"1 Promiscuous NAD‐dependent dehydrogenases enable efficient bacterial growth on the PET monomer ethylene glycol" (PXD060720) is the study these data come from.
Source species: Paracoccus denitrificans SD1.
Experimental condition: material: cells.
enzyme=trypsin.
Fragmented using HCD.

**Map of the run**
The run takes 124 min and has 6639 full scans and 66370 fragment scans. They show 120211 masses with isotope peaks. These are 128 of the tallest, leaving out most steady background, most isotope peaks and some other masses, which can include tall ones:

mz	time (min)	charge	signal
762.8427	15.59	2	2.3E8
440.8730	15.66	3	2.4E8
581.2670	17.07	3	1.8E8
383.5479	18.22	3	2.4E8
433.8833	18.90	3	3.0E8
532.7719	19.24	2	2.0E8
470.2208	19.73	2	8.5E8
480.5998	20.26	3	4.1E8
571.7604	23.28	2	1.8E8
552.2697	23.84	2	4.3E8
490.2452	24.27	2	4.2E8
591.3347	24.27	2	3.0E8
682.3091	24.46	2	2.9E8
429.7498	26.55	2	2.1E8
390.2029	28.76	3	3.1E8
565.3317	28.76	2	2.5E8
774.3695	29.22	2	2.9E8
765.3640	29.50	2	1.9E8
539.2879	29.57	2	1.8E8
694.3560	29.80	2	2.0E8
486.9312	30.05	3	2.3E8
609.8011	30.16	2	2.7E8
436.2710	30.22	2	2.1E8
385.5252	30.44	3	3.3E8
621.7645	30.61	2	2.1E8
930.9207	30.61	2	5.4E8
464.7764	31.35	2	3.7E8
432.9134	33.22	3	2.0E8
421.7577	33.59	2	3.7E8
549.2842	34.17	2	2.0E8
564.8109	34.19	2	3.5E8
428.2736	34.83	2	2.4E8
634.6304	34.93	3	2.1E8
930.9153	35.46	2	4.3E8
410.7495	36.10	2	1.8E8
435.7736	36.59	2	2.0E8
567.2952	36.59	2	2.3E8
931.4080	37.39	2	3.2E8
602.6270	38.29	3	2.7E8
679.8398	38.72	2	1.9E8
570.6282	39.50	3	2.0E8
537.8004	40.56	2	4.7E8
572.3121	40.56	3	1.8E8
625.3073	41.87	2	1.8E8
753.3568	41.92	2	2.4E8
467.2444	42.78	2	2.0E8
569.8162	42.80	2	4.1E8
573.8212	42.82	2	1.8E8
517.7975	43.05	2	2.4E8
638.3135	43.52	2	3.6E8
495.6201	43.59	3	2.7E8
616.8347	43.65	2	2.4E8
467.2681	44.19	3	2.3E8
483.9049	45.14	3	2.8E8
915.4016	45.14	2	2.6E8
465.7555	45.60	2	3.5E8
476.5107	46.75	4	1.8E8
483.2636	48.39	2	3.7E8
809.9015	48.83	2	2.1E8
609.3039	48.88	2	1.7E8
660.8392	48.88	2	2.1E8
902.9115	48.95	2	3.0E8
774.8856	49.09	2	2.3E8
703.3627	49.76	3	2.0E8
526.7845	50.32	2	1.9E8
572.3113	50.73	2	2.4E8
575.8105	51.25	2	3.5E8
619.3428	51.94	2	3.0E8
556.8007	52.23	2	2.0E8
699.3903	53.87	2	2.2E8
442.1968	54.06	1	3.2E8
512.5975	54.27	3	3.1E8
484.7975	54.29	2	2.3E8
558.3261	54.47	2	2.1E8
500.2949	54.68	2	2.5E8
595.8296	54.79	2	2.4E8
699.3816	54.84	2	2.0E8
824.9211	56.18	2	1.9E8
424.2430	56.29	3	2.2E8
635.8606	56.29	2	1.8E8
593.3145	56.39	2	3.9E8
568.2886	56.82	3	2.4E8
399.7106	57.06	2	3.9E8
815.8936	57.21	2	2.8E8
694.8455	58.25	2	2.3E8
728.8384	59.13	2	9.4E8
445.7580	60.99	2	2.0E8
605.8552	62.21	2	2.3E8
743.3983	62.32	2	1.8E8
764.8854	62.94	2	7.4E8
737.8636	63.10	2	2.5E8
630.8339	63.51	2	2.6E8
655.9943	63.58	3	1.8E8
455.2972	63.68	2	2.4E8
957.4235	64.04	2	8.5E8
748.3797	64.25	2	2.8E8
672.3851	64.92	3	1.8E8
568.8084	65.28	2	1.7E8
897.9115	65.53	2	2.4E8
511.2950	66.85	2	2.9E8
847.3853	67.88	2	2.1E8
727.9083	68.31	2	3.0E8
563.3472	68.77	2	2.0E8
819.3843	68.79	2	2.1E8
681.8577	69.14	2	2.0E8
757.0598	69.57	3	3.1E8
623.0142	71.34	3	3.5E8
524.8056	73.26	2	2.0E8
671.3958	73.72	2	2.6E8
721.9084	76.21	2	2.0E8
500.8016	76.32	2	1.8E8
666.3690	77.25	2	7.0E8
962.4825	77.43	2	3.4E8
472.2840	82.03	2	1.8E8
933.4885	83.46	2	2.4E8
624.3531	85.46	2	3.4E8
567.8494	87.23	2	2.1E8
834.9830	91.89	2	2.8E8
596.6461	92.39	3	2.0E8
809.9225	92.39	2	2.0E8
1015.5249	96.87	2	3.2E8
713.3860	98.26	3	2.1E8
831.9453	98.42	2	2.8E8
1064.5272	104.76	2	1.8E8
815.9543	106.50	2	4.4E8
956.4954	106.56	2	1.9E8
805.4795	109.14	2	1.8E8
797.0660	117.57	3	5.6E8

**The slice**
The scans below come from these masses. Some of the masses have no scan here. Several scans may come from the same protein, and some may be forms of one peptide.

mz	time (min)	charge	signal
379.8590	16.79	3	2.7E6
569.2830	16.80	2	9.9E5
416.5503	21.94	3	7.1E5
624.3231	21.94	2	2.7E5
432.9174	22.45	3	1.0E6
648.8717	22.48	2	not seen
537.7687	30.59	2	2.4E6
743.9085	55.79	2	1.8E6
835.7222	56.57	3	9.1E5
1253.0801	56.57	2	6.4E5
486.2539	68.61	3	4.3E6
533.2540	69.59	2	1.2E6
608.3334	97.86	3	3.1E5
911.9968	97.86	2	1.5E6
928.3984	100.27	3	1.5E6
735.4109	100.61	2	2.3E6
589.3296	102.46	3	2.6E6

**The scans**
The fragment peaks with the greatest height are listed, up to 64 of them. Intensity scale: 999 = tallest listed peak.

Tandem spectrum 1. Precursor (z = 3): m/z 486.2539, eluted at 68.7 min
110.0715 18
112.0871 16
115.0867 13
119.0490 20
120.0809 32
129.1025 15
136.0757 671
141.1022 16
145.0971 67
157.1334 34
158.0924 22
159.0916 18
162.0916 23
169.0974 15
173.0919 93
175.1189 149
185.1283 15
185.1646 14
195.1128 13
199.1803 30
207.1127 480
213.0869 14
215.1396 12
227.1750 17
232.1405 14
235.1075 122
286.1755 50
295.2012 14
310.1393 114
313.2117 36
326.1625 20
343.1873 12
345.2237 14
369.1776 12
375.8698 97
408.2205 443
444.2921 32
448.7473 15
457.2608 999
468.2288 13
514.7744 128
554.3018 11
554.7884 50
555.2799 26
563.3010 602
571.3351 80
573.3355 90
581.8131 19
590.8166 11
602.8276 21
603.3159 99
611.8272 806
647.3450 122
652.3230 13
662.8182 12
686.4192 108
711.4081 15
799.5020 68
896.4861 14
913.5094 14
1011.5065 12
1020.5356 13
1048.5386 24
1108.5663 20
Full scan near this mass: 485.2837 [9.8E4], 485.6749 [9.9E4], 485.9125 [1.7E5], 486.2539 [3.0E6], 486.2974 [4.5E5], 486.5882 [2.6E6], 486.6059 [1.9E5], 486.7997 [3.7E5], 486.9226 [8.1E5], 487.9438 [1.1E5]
Candidates, best first:
1. YAPPDWRPWLR	99%
Source protein: 4-hydroxybenzoate octaprenyltransferase (ubiA, A1AZP3)
Peak labels:
y1 175.1189
y4 571.3351
y6 913.5094
y6(2+) 457.2608
y7(2+) 514.7744
y8(2+) 563.3010
y8(3+) 375.8698
y9(2+) 611.8272
y9(3+) 408.2205
y10(2+) 647.3450
b2 235.1075
y1-NH3 158.0924
y6-NH3 896.4861
y6-NH3(2+) 448.7473
y7-NH3 1011.5065
y8-NH3 1108.5663
y8-NH3(2+) 554.7884
y9-H2O(2+) 602.8276
y9-NH3(2+) 603.3159
a2 207.1127
AP-CO internal 141.1022
AP internal 169.0974
PP internal 195.1128
PD internal 213.0869
PPD internal 310.1393
WR internal 343.1873
PPDWR internal 652.3230
imm(R-NH3) 112.0871
imm(Y) 136.0757
imm(W) 159.0916

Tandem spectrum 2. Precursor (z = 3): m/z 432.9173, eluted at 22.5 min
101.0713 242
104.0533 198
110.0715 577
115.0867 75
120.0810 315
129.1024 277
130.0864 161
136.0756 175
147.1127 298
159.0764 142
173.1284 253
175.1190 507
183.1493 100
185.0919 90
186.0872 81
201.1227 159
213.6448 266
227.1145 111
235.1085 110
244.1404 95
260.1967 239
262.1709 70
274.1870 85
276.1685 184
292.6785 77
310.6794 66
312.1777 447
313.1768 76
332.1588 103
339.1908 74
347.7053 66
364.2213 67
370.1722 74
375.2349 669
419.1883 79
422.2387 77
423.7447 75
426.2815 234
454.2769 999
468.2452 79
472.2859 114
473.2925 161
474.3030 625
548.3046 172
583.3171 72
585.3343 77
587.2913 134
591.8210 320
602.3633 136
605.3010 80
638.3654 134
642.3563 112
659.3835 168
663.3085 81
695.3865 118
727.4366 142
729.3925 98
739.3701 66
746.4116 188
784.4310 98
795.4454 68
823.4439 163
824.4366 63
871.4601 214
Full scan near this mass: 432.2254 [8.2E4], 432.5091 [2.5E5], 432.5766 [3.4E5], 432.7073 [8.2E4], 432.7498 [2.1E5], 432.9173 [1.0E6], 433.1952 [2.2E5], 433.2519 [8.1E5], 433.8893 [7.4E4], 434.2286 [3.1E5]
Candidates, best first:
1. SRPIPSGQVTVR	99%
Source protein: 4-hydroxybenzoate octaprenyltransferase (ubiA, A1AZP3)
Peak labels:
y1 175.1190
y2 274.1870
y3 375.2349
y4 474.3030
y5 602.3633
y6 659.3835
y7 746.4116
y8(2+) 422.2387
b2 244.1404
b4 454.2769
b5(2+) 276.1685
b6 638.3654
b7 695.3865
b8 823.4439
y5-NH3 585.3343
y5-H2O(2+) 292.6785
y6-NH3 642.3563
y7-NH3 729.3925
b2-NH3 227.1145
b6-H2O(2+) 310.6794
b7-H2O(2+) 339.1908
a4 426.2815
a8 795.4454
VT-CO internal 173.1284
PS internal 185.0919
GQ internal 186.0872
VT internal 201.1227
PSGQ internal 370.1722
imm(Q) 101.0713

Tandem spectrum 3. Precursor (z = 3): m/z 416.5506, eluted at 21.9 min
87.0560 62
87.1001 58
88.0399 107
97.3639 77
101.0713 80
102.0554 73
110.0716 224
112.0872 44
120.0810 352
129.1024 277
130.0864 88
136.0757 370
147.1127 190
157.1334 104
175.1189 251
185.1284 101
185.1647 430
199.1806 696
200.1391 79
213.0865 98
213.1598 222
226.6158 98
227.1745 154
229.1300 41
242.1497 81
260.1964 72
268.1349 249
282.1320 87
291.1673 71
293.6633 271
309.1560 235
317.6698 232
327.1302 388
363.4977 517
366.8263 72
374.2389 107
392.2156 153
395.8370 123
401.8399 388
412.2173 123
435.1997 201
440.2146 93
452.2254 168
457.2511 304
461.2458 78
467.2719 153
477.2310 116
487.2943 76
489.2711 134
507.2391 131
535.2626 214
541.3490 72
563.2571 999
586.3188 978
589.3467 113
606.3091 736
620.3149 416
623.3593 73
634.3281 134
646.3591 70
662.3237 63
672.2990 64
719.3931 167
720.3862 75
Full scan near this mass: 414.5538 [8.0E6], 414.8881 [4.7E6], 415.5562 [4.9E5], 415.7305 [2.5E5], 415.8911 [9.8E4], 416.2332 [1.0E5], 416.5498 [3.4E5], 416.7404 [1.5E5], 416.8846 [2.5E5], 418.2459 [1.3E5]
Candidates, best first:
1. YRDQVPDNLK	99%
Source protein: Putative chromosome segregation SMC protein (Pden_1524, A1B280)
Peak labels:
y1 147.1127
y2 260.1964
y3 374.2389
y4 489.2711
y5 586.3188
y5(2+) 293.6633
b3 435.1997
b4 563.2571
b4(2+) 282.1320
b5 662.3237
y1-H2O 129.1024
y1-NH3 130.0864
a4 535.2626
a5 634.3281
PDN internal 327.1302
DQVP internal 440.2146
imm(N) 87.0560
imm(D) 88.0399
imm(Q) 101.0713
imm(R-NH3) 112.0872
imm(Y) 136.0757

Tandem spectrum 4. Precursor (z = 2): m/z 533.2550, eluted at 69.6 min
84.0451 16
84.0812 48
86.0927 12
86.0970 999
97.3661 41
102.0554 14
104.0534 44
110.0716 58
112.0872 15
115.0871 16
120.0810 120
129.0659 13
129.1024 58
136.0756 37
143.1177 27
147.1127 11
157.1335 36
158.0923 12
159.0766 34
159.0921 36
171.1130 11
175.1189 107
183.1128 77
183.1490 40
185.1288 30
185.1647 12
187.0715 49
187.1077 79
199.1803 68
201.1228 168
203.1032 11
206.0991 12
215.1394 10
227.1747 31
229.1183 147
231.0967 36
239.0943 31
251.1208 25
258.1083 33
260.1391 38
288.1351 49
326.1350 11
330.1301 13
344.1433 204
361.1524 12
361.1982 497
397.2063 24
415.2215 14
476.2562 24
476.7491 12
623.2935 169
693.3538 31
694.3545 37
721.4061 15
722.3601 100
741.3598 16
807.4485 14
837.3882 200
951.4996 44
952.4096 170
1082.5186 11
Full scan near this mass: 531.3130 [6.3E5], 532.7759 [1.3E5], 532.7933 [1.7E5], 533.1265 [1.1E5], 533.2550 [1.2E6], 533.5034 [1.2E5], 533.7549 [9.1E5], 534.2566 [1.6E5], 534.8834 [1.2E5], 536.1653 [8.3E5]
Candidates, best first:
1. LDDVFDWR	99%
Source protein: Putative chromosome segregation SMC protein (Pden_1524, A1B280)
Peak labels:
y1 175.1189
y2 361.1982
y4 623.2935
y5 722.3601
y6 837.3882
y7 952.4096
b2 229.1183
b3 344.1433
y1-NH3 158.0923
b3-H2O 326.1350
a2 201.1228
DDV internal 330.1301
imm(L/I) 86.0970
imm(R-NH3) 112.0872
imm(F) 120.0810
imm(W) 159.0921

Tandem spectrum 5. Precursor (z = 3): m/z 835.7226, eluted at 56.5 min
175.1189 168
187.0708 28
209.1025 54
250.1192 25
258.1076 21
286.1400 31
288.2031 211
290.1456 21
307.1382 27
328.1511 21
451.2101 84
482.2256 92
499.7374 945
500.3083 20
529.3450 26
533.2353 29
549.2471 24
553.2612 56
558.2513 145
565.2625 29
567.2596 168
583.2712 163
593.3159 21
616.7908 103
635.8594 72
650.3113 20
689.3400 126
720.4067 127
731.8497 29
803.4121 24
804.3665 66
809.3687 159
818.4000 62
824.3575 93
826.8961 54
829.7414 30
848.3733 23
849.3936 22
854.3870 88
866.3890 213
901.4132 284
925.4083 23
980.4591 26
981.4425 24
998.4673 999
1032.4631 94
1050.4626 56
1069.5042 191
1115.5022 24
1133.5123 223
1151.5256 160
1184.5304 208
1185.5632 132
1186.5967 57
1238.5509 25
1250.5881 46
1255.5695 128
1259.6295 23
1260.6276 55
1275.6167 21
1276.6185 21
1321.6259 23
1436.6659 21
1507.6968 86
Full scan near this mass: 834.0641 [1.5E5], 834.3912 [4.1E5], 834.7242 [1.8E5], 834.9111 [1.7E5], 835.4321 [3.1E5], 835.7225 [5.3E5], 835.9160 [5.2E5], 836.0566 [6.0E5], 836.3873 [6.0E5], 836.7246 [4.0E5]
Candidates, best first:
1. TPEGPTPEGPSTVADAPPDNWVDR	95%
Source protein: 4-hydroxybenzoate octaprenyltransferase (ubiA, A1AZP3)
Peak labels:
y1 175.1189
y2 290.1456
y5 689.3400
y6 804.3665
y7 901.4132
y7(2+) 451.2101
y8 998.4673
y8(2+) 499.7374
y9 1069.5042
y10 1184.5304
y11 1255.5695
b3 328.1511
b5 482.2256
b6 583.2712
b8 809.3687
b9 866.3890
b11 1050.4626
b12 1151.5256
b13 1250.5881
b14 1321.6259
b15 1436.6659
b16 1507.6968
y8-H2O 980.4591
y8-NH3 981.4425
y11-NH3 1238.5509
b6-H2O 565.2625
b9-H2O 848.3733
b11-H2O 1032.4631
b12-H2O 1133.5123
EG internal 187.0708
ADA internal 258.1076
PST internal 286.1400

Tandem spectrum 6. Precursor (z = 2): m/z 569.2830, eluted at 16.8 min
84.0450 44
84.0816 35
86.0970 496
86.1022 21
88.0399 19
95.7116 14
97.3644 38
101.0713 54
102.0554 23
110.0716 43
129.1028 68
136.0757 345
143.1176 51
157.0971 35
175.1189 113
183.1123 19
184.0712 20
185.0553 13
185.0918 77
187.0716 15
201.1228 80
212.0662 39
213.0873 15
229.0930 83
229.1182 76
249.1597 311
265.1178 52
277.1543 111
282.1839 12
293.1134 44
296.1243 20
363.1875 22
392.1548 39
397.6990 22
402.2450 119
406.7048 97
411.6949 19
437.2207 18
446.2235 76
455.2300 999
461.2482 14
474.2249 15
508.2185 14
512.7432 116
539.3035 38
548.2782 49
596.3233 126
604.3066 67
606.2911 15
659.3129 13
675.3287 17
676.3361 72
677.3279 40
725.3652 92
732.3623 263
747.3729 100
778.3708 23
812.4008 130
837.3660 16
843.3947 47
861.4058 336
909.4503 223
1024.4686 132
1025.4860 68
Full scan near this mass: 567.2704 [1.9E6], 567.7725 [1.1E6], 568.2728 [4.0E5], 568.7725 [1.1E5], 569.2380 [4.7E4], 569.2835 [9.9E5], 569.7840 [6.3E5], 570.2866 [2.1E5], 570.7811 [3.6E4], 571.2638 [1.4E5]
Candidates, best first:
1. IDPSEGHGLGR	99%
Source protein: Cob(II)yrinic acid a,c-diamide reductase (Pden_2527, A1B520)
Peak labels:
y1 175.1189
y4 402.2450
y5 539.3035
y6 596.3233
y7 725.3652
y7(2+) 363.1875
y8 812.4008
y8(2+) 406.7048
y9 909.4503
y9(2+) 455.2300
y10 1024.4686
y10(2+) 512.7432
b2 229.1182
y8-H2O(2+) 397.6990
y9-H2O(2+) 446.2235
a2 201.1228
PS-CO internal 157.0971
PS internal 185.0918
EG internal 187.0716
DP internal 213.0873
imm(E-H2O) 84.0450
imm(L/I) 86.0970
imm(D) 88.0399
imm(E) 102.0554
imm(H) 110.0716

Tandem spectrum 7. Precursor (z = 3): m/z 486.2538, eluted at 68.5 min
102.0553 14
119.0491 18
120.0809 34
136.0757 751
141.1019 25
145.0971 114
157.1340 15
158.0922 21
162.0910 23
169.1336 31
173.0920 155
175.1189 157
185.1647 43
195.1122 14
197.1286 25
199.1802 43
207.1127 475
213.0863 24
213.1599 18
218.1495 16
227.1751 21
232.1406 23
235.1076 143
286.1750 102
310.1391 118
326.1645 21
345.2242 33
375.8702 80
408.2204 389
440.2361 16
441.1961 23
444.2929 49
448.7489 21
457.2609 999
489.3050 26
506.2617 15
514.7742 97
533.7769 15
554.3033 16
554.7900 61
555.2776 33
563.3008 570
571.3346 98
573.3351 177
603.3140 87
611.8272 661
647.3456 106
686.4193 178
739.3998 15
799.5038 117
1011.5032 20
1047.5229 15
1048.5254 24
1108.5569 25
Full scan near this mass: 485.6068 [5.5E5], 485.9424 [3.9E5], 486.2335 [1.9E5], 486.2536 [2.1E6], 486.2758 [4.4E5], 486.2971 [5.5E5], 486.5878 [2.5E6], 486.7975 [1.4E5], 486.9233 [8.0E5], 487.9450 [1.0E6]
Same precursor as scan 1 and at about the same time. Shared peaks include that scan's y4, y6(2+), y7(2+), y8(2+), y8(3+), y9(2+), y9(3+) and y10(2+).
Candidates, best first:
1. YAPPDWRPWLR	99%
Source protein: 4-hydroxybenzoate octaprenyltransferase (ubiA, A1AZP3)
Peak labels:
y1 175.1189
y4 571.3346
y6(2+) 457.2609
y7(2+) 514.7742
y8(2+) 563.3008
y8(3+) 375.8702
y9(2+) 611.8272
y9(3+) 408.2204
y10(2+) 647.3456
b2 235.1076
y1-NH3 158.0922
y4-NH3 554.3033
y6-NH3(2+) 448.7489
y7-NH3(2+) 506.2617
y8-NH3(2+) 554.7900
y9-NH3(2+) 603.3140
a2 207.1127
PP internal 195.1122
PD internal 213.0863
PPD internal 310.1391
imm(Y) 136.0757

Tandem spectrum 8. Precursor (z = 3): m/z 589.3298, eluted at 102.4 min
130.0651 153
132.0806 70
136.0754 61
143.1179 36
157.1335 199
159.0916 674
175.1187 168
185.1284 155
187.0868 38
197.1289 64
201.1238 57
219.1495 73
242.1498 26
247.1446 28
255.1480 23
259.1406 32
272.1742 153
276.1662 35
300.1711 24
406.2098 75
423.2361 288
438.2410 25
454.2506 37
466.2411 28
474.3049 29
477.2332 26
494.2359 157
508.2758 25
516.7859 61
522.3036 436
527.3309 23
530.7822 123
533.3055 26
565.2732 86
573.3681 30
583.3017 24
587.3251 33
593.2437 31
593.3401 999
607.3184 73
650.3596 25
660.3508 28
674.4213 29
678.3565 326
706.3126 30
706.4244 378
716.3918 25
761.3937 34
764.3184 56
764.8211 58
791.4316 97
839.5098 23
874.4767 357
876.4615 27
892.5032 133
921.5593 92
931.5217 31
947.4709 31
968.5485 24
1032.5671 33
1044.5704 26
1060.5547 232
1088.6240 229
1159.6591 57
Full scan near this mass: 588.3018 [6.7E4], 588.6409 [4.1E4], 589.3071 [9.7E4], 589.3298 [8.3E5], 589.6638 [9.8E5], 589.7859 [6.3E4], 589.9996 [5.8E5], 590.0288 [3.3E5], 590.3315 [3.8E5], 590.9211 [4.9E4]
Candidates, best first:
1. LAGLDHAPVWLAVFTR	99%
Source protein: Cob(II)yrinic acid a,c-diamide reductase (Pden_2527, A1B520)
Peak labels:
y1 175.1187
y2 276.1662
y3 423.2361
y4 522.3036
y5 593.3401
y6 706.4244
y7 892.5032
y9 1088.6240
y10 1159.6591
y14(2+) 791.4316
b2 185.1284
b3 242.1498
b6 607.3184
b7 678.3565
b9 874.4767
b10 1060.5547
b10(2+) 530.7822
b11(2+) 587.3251
y2-NH3 259.1406
y3-NH3 406.2098
y7-NH3(2+) 438.2410
b7-H2O 660.3508
a2 157.1335
a7 650.3596
a10 1032.5671
PV internal 197.1289
VF-CO internal 219.1495
VF internal 247.1446
WL-CO internal 272.1742
WL internal 300.1711
imm(W) 159.0916
Further peaks fit a co-eluting peptide: YTFTLPIADATVSLVR [z=3] - y4 474.3049, y5 573.3681, y6 674.4213, y9 931.5217

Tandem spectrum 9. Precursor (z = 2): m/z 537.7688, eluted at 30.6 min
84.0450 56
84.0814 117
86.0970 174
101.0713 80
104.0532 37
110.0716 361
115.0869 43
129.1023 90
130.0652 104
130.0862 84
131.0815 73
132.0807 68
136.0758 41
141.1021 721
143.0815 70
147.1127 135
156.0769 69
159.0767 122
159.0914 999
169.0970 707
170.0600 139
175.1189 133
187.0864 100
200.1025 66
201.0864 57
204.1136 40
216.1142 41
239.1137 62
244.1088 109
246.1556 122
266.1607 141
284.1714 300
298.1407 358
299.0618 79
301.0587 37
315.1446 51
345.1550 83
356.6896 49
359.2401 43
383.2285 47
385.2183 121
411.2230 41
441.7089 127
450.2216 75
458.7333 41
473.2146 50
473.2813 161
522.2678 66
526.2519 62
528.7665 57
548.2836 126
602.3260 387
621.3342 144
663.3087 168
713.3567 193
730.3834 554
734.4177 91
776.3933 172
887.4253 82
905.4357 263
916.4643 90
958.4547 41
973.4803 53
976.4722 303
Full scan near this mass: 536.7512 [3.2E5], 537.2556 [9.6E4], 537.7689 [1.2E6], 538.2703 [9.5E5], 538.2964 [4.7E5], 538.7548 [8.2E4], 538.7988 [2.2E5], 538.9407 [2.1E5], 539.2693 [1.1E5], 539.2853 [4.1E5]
Candidates, best first:
1. TGWQENIAR	99%
Source protein: Cob(II)yrinic acid a,c-diamide reductase (Pden_2527, A1B520)
Peak labels:
y1 175.1189
y2 246.1556
y3 359.2401
y4 473.2813
y5 602.3260
y6 730.3834
y7 916.4643
y7(2+) 458.7333
y8 973.4803
b2 159.0767
b3 345.1550
b4 473.2146
y6-NH3 713.3567
y6-H2O(2+) 356.6896
y7-NH3(2+) 450.2216
a2 131.0815
precursor-H2O(2+) 528.7665
imm(E-H2O) 84.0450
imm(L/I) 86.0970
imm(Q) 101.0713
imm(W) 159.0914

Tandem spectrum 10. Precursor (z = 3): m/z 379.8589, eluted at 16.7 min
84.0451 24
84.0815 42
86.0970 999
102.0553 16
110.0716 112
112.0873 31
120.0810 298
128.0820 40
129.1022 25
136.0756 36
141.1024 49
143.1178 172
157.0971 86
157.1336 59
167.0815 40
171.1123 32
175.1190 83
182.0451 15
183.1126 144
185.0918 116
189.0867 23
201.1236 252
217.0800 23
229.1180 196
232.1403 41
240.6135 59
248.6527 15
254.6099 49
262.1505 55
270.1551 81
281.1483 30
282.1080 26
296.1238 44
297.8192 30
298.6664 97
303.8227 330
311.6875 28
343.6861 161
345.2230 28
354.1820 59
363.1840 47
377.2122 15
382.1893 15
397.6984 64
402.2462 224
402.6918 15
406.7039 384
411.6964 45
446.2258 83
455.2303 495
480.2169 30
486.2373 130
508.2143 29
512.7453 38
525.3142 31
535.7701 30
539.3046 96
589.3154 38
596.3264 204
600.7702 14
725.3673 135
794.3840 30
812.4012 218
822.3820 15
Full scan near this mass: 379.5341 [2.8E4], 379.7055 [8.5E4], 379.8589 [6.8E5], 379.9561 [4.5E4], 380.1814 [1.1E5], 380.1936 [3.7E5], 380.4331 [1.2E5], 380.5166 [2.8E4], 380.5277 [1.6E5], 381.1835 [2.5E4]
Same neutral mass as scan 6, at another charge and at about the same time. Shared peaks include scan 6's y5, y6, y7, y7(2+), y8, y8(2+), y9(2+) and y10(2+).
Candidates, best first:
1. IDPSEGHGLGR	99%
Source protein: Cob(II)yrinic acid a,c-diamide reductase (Pden_2527, A1B520)
Peak labels:
y1 175.1190
y2 232.1403
y3 345.2230
y4 402.2462
y5 539.3046
y5(2+) 270.1551
y6 596.3264
y6(2+) 298.6664
y7 725.3673
y7(2+) 363.1840
y8 812.4012
y8(2+) 406.7039
y9(2+) 455.2303
y9(3+) 303.8227
y10(2+) 512.7453
b2 229.1180
y7-H2O(2+) 354.1820
y8-H2O 794.3840
y8-H2O(2+) 397.6984
y9-H2O(2+) 446.2258
a2 201.1236
GL-CO internal 143.1178
PS-CO internal 157.0971
PS-H2O internal 167.0815
GL internal 171.1123
PS internal 185.0918
SE-CO internal 189.0867
SE internal 217.0800
PSEGH internal 508.2143
imm(E-H2O) 84.0451
imm(L/I) 86.0970
imm(E) 102.0553
imm(H) 110.0716
imm(R-NH3) 112.0873

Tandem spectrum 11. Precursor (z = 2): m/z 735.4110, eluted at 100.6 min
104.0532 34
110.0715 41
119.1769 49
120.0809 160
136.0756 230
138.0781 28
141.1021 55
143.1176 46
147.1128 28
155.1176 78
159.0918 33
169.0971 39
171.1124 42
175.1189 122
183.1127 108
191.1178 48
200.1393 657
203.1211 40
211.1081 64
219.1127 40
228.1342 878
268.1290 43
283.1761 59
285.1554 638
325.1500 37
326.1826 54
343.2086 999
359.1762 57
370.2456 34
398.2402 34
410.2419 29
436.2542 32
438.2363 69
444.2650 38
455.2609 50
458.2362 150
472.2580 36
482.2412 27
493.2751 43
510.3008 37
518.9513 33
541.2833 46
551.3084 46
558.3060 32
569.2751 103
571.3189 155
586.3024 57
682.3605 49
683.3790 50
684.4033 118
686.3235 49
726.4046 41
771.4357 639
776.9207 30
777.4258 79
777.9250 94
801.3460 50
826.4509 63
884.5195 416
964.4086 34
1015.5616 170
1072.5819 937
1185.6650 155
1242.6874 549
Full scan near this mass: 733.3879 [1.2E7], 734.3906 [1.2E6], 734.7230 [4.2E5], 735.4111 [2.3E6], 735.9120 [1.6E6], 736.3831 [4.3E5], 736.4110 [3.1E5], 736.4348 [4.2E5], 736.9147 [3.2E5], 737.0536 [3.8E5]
Candidates, best first:
1. NLGLGMISILDPAR	99%
Source protein: Cob(II)yrinic acid a,c-diamide reductase (Pden_2527, A1B520)
Peak labels:
y1 175.1189
y3 343.2086
y4 458.2362
y5 571.3189
y6 684.4033
y7 771.4357
y8 884.5195
y9 1015.5616
y10 1072.5819
y11 1185.6650
y12 1242.6874
b2 228.1342
b3 285.1554
b4 398.2402
b5 455.2609
b6 586.3024
y3-NH3 326.1826
b2-NH3 211.1081
b3-NH3 268.1290
b5-NH3 438.2363
b6-NH3 569.2751
b7-NH3 682.3605
a2 200.1393
a4 370.2456
a6 558.3060
precursor-H2O(2+) 726.4046
PA-CO internal 141.1021
LG-CO internal 143.1176
PA internal 169.0971
LG internal 171.1124
GLGM internal 359.1762
imm(M) 104.0532

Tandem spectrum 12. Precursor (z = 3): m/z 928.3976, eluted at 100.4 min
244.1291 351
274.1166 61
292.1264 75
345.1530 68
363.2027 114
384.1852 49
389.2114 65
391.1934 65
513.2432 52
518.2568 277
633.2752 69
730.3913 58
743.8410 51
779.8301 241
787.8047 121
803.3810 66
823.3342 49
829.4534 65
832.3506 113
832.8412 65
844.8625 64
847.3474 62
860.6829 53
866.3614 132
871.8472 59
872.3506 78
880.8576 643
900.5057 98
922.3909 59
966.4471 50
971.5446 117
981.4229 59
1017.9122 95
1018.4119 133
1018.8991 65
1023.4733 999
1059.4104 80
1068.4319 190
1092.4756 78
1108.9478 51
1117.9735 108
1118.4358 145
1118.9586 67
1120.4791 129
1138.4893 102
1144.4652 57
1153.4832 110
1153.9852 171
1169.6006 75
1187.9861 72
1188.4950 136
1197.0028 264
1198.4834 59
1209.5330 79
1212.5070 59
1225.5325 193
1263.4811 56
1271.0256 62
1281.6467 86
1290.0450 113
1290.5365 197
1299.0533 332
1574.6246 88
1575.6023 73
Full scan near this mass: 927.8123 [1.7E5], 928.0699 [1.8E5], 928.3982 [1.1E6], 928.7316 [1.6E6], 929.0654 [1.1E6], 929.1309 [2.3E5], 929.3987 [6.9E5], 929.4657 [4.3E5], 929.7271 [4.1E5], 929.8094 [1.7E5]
Candidates, best first: unidentified

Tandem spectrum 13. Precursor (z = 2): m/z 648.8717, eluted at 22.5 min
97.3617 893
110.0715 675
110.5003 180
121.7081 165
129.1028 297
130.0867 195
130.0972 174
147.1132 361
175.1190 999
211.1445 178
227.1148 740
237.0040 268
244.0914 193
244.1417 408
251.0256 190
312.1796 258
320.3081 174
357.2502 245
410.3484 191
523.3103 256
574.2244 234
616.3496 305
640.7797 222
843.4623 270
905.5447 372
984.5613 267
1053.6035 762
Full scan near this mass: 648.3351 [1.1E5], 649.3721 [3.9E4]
Candidates, best first:
1. SRPIPSGQVTVR	90%
Source protein: 4-hydroxybenzoate octaprenyltransferase (ubiA, A1AZP3)
Peak labels:
y1 175.1190
y8 843.4623
y10 1053.6035
b2 244.1417
b2-NH3 227.1148

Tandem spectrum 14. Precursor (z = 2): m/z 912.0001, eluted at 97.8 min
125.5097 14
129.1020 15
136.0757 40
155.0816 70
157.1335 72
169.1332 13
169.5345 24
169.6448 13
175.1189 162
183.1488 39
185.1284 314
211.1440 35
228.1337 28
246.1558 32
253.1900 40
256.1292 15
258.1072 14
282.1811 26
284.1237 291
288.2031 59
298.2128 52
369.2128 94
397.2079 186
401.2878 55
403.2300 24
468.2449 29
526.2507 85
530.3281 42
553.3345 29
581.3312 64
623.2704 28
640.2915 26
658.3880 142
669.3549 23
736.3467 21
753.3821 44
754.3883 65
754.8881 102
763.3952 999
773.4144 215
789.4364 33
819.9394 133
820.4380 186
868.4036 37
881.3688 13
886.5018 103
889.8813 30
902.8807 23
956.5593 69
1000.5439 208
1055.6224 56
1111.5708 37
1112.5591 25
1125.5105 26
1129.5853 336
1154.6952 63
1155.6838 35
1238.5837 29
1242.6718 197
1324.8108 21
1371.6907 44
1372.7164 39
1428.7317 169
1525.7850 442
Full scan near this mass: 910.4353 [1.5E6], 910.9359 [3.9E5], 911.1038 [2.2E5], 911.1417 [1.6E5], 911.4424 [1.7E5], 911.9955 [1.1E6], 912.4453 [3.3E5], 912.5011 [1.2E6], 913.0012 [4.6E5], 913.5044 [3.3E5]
Candidates, best first:
1. LALPGEIENLDQEILR	99%
Source protein: Putative chromosome segregation SMC protein (Pden_1524, A1B280)
Peak labels:
y1 175.1189
y2 288.2031
y3 401.2878
y4 530.3281
y5 658.3880
y6 773.4144
y7 886.5018
y8 1000.5439
y9 1129.5853
y10 1242.6718
y12 1428.7317
y13 1525.7850
y13(2+) 763.3952
y14(2+) 819.9394
b2 185.1284
b3 298.2128
b6 581.3312
y9-H2O 1111.5708
y9-NH3 1112.5591
y13-H2O(2+) 754.3883
y13-NH3(2+) 754.8881
a2 157.1335
a6 553.3345
PG internal 155.0816
LP-CO internal 183.1488
LP internal 211.1440
NL internal 228.1337
QE internal 258.1072
ALP internal 282.1811
PGE internal 284.1237
LPGE internal 397.2079
PGEIE internal 526.2507
PGEIEN internal 640.2915
y14(2+) isotope 820.4380

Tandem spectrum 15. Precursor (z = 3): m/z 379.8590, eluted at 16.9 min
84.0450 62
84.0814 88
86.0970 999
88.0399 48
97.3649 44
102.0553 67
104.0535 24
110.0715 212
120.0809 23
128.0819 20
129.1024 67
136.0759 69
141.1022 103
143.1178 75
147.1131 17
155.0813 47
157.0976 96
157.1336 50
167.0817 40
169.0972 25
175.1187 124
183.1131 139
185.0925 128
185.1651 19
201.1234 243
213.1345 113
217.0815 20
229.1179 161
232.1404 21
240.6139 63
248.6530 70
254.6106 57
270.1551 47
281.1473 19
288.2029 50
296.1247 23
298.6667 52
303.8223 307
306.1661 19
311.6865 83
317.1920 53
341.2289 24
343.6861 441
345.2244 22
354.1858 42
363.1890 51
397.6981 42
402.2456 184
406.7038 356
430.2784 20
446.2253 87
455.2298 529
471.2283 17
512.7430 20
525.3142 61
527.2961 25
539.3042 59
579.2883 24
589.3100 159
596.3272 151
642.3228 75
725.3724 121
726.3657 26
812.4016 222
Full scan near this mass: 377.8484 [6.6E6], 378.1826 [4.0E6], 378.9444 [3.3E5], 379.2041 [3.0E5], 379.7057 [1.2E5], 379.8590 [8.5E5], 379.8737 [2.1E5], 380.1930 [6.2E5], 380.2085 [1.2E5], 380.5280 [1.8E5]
Same precursor as scan 10 and at about the same time. Shared peaks include scan 10's y6(2+), y7, y7(2+), y8, y8(2+), y9(2+), y9(3+) and y10(2+).
Candidates, best first:
1. IDPSEGHGLGR	99%
Source protein: Cob(II)yrinic acid a,c-diamide reductase (Pden_2527, A1B520)
Peak labels:
y1 175.1187
y2 232.1404
y3 345.2244
y4 402.2456
y5 539.3042
y5(2+) 270.1551
y6 596.3272
y6(2+) 298.6667
y7 725.3724
y7(2+) 363.1890
y8 812.4016
y8(2+) 406.7038
y9(2+) 455.2298
y9(3+) 303.8223
y10(2+) 512.7430
b2 229.1179
y7-H2O(2+) 354.1858
y8-H2O(2+) 397.6981
y9-H2O(2+) 446.2253
a2 201.1234
PS-CO internal 157.0976
PS-H2O internal 167.0817
PS internal 185.0925
SE internal 217.0815
imm(E-H2O) 84.0450
imm(L/I) 86.0970
imm(D) 88.0399
imm(E) 102.0553
imm(H) 110.0715

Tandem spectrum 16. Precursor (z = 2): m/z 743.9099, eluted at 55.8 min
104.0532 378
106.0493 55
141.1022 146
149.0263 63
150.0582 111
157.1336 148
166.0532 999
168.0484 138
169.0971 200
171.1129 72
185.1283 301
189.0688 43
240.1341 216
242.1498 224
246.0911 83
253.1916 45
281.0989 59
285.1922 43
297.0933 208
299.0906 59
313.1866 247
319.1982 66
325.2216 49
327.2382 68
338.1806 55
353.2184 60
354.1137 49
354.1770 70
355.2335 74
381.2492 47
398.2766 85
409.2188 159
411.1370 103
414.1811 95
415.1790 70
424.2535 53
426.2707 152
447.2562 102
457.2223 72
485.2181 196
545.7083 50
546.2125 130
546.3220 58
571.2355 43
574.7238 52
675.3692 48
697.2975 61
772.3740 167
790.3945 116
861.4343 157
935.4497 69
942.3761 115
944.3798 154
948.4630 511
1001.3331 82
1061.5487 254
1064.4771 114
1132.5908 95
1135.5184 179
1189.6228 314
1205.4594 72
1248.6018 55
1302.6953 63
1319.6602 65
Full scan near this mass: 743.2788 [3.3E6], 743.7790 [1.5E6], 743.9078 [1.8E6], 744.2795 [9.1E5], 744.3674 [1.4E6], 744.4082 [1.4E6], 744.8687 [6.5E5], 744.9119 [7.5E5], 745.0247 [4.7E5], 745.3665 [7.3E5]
Candidates, best first:
1. LAIGALSADEVQATK	99%
Source protein: Putative chromosome segregation SMC protein (Pden_1524, A1B280)
Peak labels:
y3 319.1982
y4 447.2562
y5 546.3220
y6 675.3692
y7 790.3945
y8 861.4343
y9 948.4630
y10 1061.5487
y11 1132.5908
y13 1302.6953
b2 185.1283
b4 355.2335
b5 426.2707
y7-H2O 772.3740
a2 157.1336
a4 327.2382
a5 398.2766
AIG internal 242.1498
AIGA internal 313.1866

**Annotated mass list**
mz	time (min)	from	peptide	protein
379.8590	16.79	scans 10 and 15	IDPSEGHGLGR	Cob(II)yrinic acid a,c-diamide reductase (A1B520)
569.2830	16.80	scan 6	IDPSEGHGLGR	Cob(II)yrinic acid a,c-diamide reductase (A1B520)
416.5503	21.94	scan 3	YRDQVPDNLK	Putative chromosome segregation SMC protein (A1B280)
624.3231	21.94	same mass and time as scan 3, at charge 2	YRDQVPDNLK	Putative chromosome segregation SMC protein (A1B280)
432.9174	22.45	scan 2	SRPIPSGQVTVR	ubiA
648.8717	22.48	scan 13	SRPIPSGQVTVR	ubiA
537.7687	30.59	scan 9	TGWQENIAR	Cob(II)yrinic acid a,c-diamide reductase (A1B520)
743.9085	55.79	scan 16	LAIGALSADEVQATK	Putative chromosome segregation SMC protein (A1B280)
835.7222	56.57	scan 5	TPEGPTPEGPSTVADAPPDNWVDR	ubiA
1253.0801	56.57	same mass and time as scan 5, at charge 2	TPEGPTPEGPSTVADAPPDNWVDR	ubiA
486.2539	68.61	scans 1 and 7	YAPPDWRPWLR	ubiA
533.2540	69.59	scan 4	LDDVFDWR	Putative chromosome segregation SMC protein (A1B280)
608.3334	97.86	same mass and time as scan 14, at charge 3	LALPGEIENLDQEILR	Putative chromosome segregation SMC protein (A1B280)
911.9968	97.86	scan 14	LALPGEIENLDQEILR	Putative chromosome segregation SMC protein (A1B280)
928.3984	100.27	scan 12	not assigned	-
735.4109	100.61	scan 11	NLGLGMISILDPAR	Cob(II)yrinic acid a,c-diamide reductase (A1B520)
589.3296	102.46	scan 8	LAGLDHAPVWLAVFTR	Cob(II)yrinic acid a,c-diamide reductase (A1B520)

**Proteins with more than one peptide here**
- Scans 1, 2, 5, 7 and 13: 3 peptides of 4-hydroxybenzoate octaprenyltransferase (ubiA, A1AZP3). These scans cover residues 7-41 and 113-124 of its 323 residues.
- Scans 3, 4, 14 and 16: 4 peptides of Putative chromosome segregation SMC protein (Pden_1524, A1B280). These scans cover residues 163-172, 192-199, 223-237 and 414-429 of its 653 residues.
- Scans 6, 8, 9, 10, 11 and 15: 4 peptides of Cob(II)yrinic acid a,c-diamide reductase (Pden_2527, A1B520). These scans cover residues 95-121, 147-160 and 194-202 of its 207 residues.